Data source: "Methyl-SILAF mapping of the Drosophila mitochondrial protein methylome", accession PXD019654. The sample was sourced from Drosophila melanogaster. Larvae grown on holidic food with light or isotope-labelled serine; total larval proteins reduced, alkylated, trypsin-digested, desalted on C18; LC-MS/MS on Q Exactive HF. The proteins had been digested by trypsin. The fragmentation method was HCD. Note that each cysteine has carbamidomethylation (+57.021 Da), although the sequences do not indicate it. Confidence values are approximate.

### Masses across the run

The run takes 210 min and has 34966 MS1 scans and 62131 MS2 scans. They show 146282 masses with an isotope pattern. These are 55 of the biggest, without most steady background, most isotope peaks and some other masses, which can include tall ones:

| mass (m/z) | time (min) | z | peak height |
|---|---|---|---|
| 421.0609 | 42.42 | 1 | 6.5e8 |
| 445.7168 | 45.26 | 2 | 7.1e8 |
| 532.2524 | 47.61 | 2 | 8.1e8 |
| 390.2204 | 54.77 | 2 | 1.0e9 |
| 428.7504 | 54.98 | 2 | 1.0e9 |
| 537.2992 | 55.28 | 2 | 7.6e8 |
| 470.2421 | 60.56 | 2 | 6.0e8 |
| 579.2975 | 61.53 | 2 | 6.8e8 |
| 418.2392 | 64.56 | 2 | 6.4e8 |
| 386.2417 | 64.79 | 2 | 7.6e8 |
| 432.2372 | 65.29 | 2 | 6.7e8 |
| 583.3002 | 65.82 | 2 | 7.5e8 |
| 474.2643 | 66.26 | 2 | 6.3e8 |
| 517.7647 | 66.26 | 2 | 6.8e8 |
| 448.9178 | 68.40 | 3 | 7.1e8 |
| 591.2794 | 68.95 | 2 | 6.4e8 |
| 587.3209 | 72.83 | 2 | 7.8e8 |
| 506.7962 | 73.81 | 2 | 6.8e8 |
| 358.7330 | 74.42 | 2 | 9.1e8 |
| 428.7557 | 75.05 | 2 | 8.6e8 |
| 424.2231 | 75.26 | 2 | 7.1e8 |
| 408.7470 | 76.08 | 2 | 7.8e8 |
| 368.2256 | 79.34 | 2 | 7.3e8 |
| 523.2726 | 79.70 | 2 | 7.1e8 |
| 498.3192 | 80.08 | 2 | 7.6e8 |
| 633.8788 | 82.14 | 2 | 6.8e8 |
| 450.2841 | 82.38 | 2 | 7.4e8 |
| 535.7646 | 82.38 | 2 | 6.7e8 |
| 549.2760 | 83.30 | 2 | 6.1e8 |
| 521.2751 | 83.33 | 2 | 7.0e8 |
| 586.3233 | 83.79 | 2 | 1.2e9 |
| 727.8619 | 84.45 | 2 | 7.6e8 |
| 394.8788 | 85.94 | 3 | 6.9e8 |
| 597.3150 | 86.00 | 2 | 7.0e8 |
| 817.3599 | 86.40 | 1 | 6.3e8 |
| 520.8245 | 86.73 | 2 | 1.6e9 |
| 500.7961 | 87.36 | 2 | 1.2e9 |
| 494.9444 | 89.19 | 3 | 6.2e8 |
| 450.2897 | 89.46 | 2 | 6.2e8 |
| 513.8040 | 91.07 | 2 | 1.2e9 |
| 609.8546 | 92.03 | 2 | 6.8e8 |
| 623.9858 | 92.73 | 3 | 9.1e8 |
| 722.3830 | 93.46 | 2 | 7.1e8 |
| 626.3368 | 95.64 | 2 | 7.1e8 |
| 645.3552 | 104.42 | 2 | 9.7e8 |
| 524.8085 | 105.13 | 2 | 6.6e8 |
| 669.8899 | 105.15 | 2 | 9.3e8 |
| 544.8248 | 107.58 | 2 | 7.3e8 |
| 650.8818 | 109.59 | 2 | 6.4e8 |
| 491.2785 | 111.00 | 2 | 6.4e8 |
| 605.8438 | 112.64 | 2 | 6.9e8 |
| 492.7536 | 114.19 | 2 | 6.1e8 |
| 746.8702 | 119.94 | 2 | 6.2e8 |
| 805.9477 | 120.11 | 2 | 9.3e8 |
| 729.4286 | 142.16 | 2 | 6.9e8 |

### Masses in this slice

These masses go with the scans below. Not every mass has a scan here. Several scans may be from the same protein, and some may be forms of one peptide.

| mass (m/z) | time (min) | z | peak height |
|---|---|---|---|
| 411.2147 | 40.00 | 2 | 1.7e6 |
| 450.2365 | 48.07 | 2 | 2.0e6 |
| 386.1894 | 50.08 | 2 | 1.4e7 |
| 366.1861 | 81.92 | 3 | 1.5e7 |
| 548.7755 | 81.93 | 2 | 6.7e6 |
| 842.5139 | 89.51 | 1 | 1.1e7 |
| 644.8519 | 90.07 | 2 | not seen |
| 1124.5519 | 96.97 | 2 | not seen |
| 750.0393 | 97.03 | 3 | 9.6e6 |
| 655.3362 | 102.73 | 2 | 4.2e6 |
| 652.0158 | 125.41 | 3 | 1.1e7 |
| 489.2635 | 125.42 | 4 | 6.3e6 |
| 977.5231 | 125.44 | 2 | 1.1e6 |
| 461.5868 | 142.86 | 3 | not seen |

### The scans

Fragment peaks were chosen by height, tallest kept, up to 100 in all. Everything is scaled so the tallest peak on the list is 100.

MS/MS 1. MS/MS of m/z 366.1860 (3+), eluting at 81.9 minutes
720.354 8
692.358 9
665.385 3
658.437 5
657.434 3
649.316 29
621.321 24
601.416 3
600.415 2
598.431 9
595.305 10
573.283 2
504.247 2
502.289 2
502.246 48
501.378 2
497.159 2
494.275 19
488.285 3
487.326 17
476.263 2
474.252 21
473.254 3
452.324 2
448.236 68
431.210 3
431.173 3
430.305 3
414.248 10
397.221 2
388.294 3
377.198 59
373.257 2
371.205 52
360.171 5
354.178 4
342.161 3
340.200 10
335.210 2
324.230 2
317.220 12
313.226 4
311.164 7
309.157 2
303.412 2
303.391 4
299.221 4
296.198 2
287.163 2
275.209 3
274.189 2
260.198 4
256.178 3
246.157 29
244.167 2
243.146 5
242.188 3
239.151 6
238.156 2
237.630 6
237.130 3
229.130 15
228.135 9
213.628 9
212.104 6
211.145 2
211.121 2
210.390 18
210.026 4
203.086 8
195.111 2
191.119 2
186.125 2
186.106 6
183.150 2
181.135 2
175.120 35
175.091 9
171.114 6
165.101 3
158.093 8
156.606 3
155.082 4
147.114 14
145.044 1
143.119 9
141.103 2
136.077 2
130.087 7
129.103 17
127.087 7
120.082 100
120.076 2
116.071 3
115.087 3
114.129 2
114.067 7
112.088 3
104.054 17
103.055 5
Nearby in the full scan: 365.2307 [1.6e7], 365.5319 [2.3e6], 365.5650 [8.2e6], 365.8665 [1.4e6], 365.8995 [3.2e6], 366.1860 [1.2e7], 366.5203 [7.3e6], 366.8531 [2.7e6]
Identified fragments:
- imm(M), 104.05
- imm(R-NH3), 112.09
- imm(F), 120.08
- y1-NH3+, 158.09
- internal AM-CO, 175.09
- y1+, 175.12
- b3++, 186.11
- internal AM, 203.09
- y2-NH3+, 229.13
- b2-NH3+, 239.15
- y2+, 246.16
- b2+, 256.18
- b3-NH3+, 354.18
- y3-NH3+, 360.17
- b3+, 371.21
- y3+, 377.20
- y4-NH3+, 431.21
- y4+, 448.24
- a4+, 474.25
- b4+, 502.25
- y5+, 595.31
- a5+, 621.32
- b5+, 649.32
- a6+, 692.36
- b6+, 720.35
Assignment: VRDMFAMAR (confidence 0.99)
From: AFG3 like matrix AAA peptidase subunit 2, isoform A (Afg3l2, Q8T4G5)

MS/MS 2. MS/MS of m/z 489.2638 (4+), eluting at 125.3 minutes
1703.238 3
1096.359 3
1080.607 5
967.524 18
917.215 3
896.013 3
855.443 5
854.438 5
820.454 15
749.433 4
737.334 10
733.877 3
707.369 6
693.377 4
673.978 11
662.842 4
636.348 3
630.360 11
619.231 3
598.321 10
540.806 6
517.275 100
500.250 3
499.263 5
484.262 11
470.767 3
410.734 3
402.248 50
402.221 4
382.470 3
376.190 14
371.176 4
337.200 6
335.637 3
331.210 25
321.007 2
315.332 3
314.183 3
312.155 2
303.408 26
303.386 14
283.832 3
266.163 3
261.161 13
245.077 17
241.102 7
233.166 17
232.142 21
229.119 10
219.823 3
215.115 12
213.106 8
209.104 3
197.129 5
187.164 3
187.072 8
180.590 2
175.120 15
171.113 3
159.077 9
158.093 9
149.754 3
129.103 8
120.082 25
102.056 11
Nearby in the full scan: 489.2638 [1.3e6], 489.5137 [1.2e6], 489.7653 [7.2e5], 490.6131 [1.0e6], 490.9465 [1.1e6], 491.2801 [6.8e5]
Identified fragments:
- imm(E), 102.06
- imm(F), 120.08
- y1-NH3+, 158.09
- internal DA-CO, 159.08
- internal AV, 171.11
- y1+, 175.12
- internal DA, 187.07
- internal HA, 209.10
- y2-NH3+, 215.12
- internal ID, 229.12
- y2+, 232.14
- internal LF-CO, 233.17
- internal DE, 245.08
- internal LF, 261.16
- b2+, 266.16
- y3-NH3+, 314.18
- y3+, 331.21
- b3+, 337.20
- internal PCI, 371.18
- internal FID, 376.19
- b7-NH3++, 402.22
- y4+, 402.25
- b7++, 410.73
- b8++, 484.26
- y5-H2O+, 499.26
- y5-NH3+, 500.25
- y5+, 517.28
- b9++, 540.81
- b10++, 598.32
- y6+, 630.36
- b11++, 662.84
- b6+, 707.37
- b7+, 820.45
- b8+, 967.52
- b9+, 1080.61
Assignment: KHAPCILFIDEIDAVGR (confidence 0.99)
From: AFG3 like matrix AAA peptidase subunit 2, isoform A (Afg3l2, Q8T4G5)

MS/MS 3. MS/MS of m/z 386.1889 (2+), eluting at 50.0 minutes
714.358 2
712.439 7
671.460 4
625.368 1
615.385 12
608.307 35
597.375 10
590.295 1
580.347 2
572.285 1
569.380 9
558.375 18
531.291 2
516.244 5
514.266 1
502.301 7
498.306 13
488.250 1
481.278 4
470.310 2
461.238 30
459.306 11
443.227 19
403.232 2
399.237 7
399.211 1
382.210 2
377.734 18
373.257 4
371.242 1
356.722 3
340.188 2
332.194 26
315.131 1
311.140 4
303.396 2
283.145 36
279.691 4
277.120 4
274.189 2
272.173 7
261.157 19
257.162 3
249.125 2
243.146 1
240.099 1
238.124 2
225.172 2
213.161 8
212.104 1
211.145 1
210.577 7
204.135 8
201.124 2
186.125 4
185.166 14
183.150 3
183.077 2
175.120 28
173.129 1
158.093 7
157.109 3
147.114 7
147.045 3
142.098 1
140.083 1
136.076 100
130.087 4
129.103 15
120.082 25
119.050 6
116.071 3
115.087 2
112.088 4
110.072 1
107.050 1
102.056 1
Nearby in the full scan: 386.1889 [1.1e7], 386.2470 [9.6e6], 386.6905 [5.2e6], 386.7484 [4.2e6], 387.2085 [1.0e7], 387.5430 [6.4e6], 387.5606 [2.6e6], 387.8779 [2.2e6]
Identified fragments:
- imm(E), 102.06
- imm(F), 120.08
- y1-H2O+, 129.10
- y1-NH3+, 130.09
- imm(Y), 136.08
- y1+, 147.11
- y2-H2O+, 186.13
- y2+, 204.14
- y3-H2O+, 243.15
- internal FE-CO, 249.13
- y3+, 261.16
- internal FE, 277.12
- a2+, 283.15
- b2+, 311.14
- internal EAGG, 315.13
- y4+, 332.19
- y5-H2O+, 443.23
- y5+, 461.24
- y6-H2O+, 590.30
- y6+, 608.31
Assignment: YFEAGGK (confidence 0.99)
From: AFG3 like matrix AAA peptidase subunit 2, isoform A (Afg3l2, Q8T4G5)

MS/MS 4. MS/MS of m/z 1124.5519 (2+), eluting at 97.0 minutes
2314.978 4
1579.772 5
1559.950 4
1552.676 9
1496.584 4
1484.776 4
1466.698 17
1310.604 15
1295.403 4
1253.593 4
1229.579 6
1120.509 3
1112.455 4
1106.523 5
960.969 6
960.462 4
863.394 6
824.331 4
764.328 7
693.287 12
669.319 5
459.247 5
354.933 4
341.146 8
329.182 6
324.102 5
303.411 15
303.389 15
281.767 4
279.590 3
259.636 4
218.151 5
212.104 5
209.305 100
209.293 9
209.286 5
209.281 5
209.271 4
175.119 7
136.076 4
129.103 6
Identified fragments:
- y1-H2O+, 129.10
- y2+, 218.15
- b3+, 329.18
- internal PNE, 341.15
- b6+, 669.32
- y6+, 693.29
- y7+, 764.33
- y8+, 863.39
- y18++, 960.46
- y18++ iso1, 960.97
- y10+, 1106.52
- y11+, 1253.59
- y12+, 1310.60
- y14+, 1466.70
- b14+, 1484.78
- y15+, 1579.77
Assignment: LTNPNEIGVGFKDVAGCEEAK (confidence 0.99)
From: AFG3 like matrix AAA peptidase subunit 2, isoform A (Afg3l2, Q8T4G5)

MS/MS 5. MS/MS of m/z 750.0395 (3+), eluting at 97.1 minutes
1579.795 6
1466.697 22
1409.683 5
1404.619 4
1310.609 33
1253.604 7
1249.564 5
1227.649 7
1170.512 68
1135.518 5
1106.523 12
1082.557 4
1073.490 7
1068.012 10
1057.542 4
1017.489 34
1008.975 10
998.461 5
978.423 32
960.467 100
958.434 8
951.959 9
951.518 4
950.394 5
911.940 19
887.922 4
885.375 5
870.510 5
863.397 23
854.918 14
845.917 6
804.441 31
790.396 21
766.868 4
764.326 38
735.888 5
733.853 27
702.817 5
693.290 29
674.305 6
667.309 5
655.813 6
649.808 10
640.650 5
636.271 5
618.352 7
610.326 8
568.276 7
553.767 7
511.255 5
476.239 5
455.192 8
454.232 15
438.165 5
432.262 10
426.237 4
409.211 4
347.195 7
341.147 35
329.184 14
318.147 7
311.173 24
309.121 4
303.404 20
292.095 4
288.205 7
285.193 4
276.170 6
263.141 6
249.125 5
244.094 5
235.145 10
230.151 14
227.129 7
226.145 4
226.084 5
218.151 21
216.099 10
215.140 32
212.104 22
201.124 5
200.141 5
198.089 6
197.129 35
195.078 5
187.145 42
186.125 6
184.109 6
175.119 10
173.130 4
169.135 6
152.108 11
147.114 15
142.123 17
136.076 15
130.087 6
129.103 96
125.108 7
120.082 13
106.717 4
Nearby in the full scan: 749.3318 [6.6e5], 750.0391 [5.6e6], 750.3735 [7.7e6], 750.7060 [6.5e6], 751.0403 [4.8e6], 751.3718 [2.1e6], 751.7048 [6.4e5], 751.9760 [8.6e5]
Same neutral mass as scan 4, at another charge and at about the same time. Recurring here: scan 4's y7+, y8+, y10+, y11+, y12+, y14+, y15+ and y18++.
Identified fragments:
- imm(F), 120.08
- y1-H2O+, 129.10
- y1-NH3+, 130.09
- y1+, 147.11
- internal NP-CO, 184.11
- a2+, 187.15
- b2-H2O+, 197.13
- internal TN-H2O, 198.09
- y2-H2O+, 200.14
- y2-NH3+, 201.12
- internal NP, 212.10
- b2+, 215.14
- internal TN, 216.10
- y2+, 218.15
- internal NE-H2O, 226.08
- internal NE, 244.09
- internal FK, 276.17
- b3-H2O+, 311.17
- b3+, 329.18
- internal PNE, 341.15
- y3+, 347.20
- b4-NH3+, 409.21
- b4+, 426.24
- internal VGFK, 432.26
- internal PNEI, 454.23
- internal NPNE, 455.19
- y4+, 476.24
- internal PNEIG, 511.26
- y10++, 553.77
- internal PNEIGV, 610.33
- y5+, 636.27
- y18+++, 640.65
- y12++, 655.81
- y6+, 693.29
- y14++, 733.85
- y7+, 764.33
- y15++, 790.40
- y16-H2O++, 845.92
- y16++, 854.92
- y8+, 863.40
- y17++, 911.94
- y18-NH3++, 951.96
- y18++, 960.47
- y9+, 978.42
- y19-NH3++, 1008.98
- y19++, 1017.49
- y20++, 1068.01
- y10+, 1106.52
- y11+, 1253.60
- y12+, 1310.61
- y13+, 1409.68
- y14+, 1466.70
- y15+, 1579.80
Assignment: LTNPNEIGVGFKDVAGCEEAK (confidence 0.99)
From: AFG3 like matrix AAA peptidase subunit 2, isoform A (Afg3l2, Q8T4G5)

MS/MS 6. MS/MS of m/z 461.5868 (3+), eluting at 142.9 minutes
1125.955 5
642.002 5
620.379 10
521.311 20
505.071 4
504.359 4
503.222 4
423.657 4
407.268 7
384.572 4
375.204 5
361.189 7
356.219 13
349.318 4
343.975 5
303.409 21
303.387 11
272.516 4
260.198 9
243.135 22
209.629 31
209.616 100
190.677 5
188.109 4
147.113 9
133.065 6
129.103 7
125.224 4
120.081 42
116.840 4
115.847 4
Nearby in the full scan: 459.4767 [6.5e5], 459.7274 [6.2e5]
Identified fragments:
- imm(F), 120.08
- y1-H2O+, 129.10
- y1+, 147.11
- b2+, 243.14
- y2+, 260.20
- b3+, 356.22
- internal FVN, 361.19
- internal NFL, 375.20
- y3+, 407.27
- internal EIME, 503.22
- y4+, 521.31
- y5+, 620.38
Assignment: IEIMEFVNFLK (confidence 0.99)
From: AFG3 like matrix AAA peptidase subunit 2, isoform A (Afg3l2, Q8T4G5)

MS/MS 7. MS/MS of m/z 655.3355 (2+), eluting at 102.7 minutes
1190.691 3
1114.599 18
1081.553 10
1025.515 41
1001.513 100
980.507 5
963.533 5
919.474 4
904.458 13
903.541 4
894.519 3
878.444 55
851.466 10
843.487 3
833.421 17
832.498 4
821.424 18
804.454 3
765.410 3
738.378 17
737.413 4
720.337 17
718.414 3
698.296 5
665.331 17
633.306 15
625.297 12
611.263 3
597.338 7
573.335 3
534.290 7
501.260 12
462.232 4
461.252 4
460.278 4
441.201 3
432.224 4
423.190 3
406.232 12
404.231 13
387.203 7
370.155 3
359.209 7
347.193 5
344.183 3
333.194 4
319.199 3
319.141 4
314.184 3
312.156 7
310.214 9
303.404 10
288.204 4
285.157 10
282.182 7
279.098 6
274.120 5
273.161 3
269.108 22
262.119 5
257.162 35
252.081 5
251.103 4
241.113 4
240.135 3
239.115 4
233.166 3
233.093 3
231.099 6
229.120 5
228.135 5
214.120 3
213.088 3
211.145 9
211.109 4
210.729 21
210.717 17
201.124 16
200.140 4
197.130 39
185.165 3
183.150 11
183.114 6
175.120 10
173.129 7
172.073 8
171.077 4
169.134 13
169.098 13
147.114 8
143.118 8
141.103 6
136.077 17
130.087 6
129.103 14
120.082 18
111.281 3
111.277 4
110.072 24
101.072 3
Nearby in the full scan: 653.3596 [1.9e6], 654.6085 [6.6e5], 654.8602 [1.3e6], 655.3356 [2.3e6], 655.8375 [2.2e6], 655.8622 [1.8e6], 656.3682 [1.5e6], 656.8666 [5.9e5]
Identified fragments:
- imm(Q), 101.07
- imm(F), 120.08
- y1-H2O+, 129.10
- y1-NH3+, 130.09
- y1+, 147.11
- b3+, 172.07
- y2-H2O+, 200.14
- y2-NH3+, 201.12
- internal GGV, 214.12
- internal GGL, 228.14
- a4+, 257.16
- internal FGG, 262.12
- b4+, 285.16
- y3+, 319.20
- a5+, 404.23
- y4+, 406.23
- b5+, 432.22
- y5+, 534.29
- y6+, 665.33
- y8+, 821.42
- y9+, 878.44
- y10+, 1025.52
Assignment: GGGLFGGVMQSTAK (confidence 0.99)
From: AFG3 like matrix AAA peptidase subunit 2, isoform A (Afg3l2, Q8T4G5)
Probable second peptide in the scan: VPLPALSPTMER [z=2] - y1+ 175.12, b2+ 197.13, b3+ 310.21, y5+ 633.31, y6+ 720.34, y7+ 833.42, y8+ 904.46, y9+ 1001.51, y10+ 1114.60

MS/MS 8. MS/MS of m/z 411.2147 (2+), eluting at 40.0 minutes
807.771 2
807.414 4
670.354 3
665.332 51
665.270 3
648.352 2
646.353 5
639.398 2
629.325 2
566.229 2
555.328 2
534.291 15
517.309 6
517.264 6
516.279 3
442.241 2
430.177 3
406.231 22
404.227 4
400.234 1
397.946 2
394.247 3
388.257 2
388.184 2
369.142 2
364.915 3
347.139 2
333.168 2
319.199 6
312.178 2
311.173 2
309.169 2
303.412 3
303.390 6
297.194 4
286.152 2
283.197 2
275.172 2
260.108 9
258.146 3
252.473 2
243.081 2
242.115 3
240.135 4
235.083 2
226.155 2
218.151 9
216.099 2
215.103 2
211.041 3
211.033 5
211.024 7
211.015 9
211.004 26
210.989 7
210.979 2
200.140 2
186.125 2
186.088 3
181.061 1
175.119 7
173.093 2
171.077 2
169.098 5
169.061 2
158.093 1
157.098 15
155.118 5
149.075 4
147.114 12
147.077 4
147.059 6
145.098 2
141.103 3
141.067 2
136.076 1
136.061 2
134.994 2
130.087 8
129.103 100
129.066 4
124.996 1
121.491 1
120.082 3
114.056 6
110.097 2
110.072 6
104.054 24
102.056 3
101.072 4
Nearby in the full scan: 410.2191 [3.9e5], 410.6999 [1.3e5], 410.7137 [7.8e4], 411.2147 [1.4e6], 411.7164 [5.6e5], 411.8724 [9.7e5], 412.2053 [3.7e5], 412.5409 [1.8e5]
Relative to scan 7, this peptide measures about 488.24 Da lighter. Recurring here: that scan's y1+, y3+, y4+, y5+ and y6+.
Identified fragments:
- imm(Q), 101.07
- imm(M), 104.05
- a2+, 129.10
- y1-NH3+, 130.09
- internal TA-CO, 145.10
- y1+, 147.11
- b2+, 157.10
- internal TA, 173.09
- y2-H2O+, 200.14
- internal QS, 216.10
- y2+, 218.15
- internal MQ, 260.11
- y3+, 319.20
- y6++, 333.17
- internal MQS, 347.14
- internal QSTA, 388.18
- y4+, 406.23
- y5-H2O+, 516.28
- y5-NH3+, 517.26
- y5+, 534.29
- y6+, 665.33
Assignment: GVMQSTAK (confidence 0.99)
From: AFG3 like matrix AAA peptidase subunit 2, isoform A (Afg3l2, Q8T4G5)

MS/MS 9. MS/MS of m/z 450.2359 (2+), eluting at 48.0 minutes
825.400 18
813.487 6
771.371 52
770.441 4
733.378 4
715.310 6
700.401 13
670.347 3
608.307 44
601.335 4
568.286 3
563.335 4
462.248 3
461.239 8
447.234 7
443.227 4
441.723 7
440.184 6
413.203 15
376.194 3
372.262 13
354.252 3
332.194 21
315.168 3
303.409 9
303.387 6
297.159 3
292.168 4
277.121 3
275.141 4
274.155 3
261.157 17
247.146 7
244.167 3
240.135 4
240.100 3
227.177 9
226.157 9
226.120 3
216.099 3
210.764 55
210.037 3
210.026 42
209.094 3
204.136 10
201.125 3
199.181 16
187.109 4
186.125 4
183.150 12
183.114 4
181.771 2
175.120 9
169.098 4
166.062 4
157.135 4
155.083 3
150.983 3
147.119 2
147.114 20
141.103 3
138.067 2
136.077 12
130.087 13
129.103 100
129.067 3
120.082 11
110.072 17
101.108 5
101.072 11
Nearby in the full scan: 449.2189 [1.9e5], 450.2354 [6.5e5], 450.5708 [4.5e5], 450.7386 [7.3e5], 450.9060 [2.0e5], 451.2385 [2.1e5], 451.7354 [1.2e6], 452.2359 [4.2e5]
Relative to scan 3, the neutral mass is about 128.09 Da heavier. Shared peaks include that scan's y1+, y2+, y3+, y4+, y5+ and y6+.
Identified fragments:
- a1+, 101.11
- imm(F), 120.08
- y1-H2O+, 129.10
- y1-NH3+, 130.09
- imm(Y), 136.08
- y1+, 147.11
- y2-H2O+, 186.13
- y2-NH3+, 187.11
- y2+, 204.14
- y3+, 261.16
- b2-H2O+, 274.16
- b2-NH3+, 275.14
- b2+, 292.17
- y4-NH3+, 315.17
- y4+, 332.19
- internal YFE, 440.18
- prec-NH3++, 441.72
- y5-H2O+, 443.23
- y5+, 461.24
- b4+, 568.29
- y6+, 608.31
- y7+, 771.37
Assignment: KYFEAGGK (confidence 0.99)
From: AFG3 like matrix AAA peptidase subunit 2, isoform A (Afg3l2, Q8T4G5)

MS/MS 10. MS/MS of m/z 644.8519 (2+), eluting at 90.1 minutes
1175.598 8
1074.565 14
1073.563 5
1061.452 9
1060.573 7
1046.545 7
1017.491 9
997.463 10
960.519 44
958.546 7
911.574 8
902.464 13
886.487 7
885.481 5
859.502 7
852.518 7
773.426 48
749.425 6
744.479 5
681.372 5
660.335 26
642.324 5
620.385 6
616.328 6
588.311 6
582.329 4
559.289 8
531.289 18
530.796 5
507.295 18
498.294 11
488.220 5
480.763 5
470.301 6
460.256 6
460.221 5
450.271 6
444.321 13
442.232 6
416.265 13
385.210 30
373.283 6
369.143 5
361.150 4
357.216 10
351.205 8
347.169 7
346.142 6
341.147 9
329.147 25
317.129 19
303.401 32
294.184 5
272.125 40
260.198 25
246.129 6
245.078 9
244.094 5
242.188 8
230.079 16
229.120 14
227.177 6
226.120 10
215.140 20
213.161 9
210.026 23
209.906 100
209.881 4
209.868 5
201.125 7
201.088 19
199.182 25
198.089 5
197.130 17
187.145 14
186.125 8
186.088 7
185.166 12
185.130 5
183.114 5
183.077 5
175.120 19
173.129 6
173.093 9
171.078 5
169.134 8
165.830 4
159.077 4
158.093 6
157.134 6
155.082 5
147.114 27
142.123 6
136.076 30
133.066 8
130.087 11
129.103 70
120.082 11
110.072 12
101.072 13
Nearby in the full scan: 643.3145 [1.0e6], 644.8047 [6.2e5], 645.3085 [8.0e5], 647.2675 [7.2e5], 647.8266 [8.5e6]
Against scan 4, this peptide measures about 959.40 Da lighter. Shifted by that mass, divided by the ion's charge: scan 4's y12+ to 351.21 (y3+ here), y14+ to 507.30 (y5+ here), y15+ to 620.39 (y6+ here), y18++ to 480.76 (y9++ here).
Identified fragments:
- imm(F), 120.08
- y1-H2O+, 129.10
- y1-NH3+, 130.09
- y1+, 147.11
- a2+, 187.15
- b2-H2O+, 197.13
- b2+, 215.14
- y2+, 294.18
- y3+, 351.21
- y4+, 450.27
- y9++, 480.76
- y5+, 507.30
- y11++, 588.31
- y6+, 620.39
- y7+, 749.43
- y9+, 960.52
- y10+, 1074.57
Assignment: LTNPNEIGVGFK (confidence 0.99)
From: AFG3 like matrix AAA peptidase subunit 2, isoform A (Afg3l2, Q8T4G5)
Probable second peptide in the scan: EAADELEALRGD [z=2] - b2+ 201.09, b3+ 272.13, y3+ 347.17, y4+ 460.26, y5+ 531.29, y6+ 660.34, y8+ 902.46, y9+ 1017.49

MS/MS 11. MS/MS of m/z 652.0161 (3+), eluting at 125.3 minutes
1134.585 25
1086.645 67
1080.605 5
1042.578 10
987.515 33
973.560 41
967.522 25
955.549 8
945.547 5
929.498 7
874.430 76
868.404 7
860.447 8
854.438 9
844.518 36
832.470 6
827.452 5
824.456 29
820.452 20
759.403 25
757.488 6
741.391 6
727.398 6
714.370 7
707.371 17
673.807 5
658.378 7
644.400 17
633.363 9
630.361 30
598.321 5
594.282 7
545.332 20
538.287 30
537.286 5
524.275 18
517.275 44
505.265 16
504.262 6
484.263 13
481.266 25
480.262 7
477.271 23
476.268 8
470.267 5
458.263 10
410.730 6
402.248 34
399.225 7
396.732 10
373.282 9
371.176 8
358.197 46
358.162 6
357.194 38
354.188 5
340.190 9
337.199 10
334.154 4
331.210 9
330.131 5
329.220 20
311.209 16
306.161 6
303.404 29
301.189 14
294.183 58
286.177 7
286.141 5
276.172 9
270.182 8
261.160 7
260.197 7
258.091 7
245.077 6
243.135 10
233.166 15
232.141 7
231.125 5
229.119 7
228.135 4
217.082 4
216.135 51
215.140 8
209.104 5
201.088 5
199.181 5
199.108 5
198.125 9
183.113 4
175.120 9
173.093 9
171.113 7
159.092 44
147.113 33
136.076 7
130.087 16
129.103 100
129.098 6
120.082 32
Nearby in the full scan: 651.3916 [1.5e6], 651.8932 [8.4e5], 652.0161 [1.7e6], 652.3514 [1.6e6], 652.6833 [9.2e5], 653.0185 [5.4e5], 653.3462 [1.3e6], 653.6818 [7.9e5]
Same neutral mass as scan 2, at another charge and at about the same time. Recurring here: that scan's b9+, b10++, y1+, y2+, y3+, y4+, y5+ and y6+.
Identified fragments:
- imm(F), 120.08
- y1+, 175.12
- internal AVG, 228.14
- y2+, 232.14
- internal DAV, 286.14
- y3+, 331.21
- b3+, 337.20
- b6++, 354.19
- internal IDE, 358.16
- internal PCI, 371.18
- internal IDAV, 399.23
- y4+, 402.25
- b7++, 410.73
- b8++, 484.26
- y5+, 517.28
- b5+, 594.28
- b10++, 598.32
- y6+, 630.36
- b6+, 707.37
- y7-H2O+, 741.39
- y7+, 759.40
- b7+, 820.45
- y8+, 874.43
- b8+, 967.52
- y9+, 987.52
- b9+, 1080.61
- y10+, 1134.59
Assignment: KHAPCILFIDEIDAVGR (confidence 0.99)
From: AFG3 like matrix AAA peptidase subunit 2, isoform A (Afg3l2, Q8T4G5)

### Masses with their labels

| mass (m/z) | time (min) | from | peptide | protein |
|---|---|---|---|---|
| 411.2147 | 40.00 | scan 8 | GVMQSTAK | Afg3l2 |
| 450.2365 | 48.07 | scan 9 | KYFEAGGK | Afg3l2 |
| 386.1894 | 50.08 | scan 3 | YFEAGGK | Afg3l2 |
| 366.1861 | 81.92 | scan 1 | VRDMFAMAR | Afg3l2 |
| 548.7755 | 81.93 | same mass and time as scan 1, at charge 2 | VRDMFAMAR | Afg3l2 |
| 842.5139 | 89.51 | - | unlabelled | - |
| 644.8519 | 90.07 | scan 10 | LTNPNEIGVGFK | Afg3l2 |
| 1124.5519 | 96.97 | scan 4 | LTNPNEIGVGFKDVAGCEEAK | Afg3l2 |
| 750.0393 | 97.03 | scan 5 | LTNPNEIGVGFKDVAGCEEAK | Afg3l2 |
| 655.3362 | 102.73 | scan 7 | GGGLFGGVMQSTAK | Afg3l2 |
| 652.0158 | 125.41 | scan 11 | KHAPCILFIDEIDAVGR | Afg3l2 |
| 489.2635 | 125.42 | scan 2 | KHAPCILFIDEIDAVGR | Afg3l2 |
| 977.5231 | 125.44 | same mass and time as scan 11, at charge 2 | KHAPCILFIDEIDAVGR | Afg3l2 |
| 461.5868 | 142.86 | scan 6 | IEIMEFVNFLK | Afg3l2 |

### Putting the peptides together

- Scans 1, 2, 3, 4, 5, 6, 7, 8, 9, 10 and 11: 9 peptides of AFG3 like matrix AAA peptidase subunit 2, isoform A (Afg3l2, Q8T4G5). These scans cover residues 72-79, 303-348 and 409-434 of its 826 residues.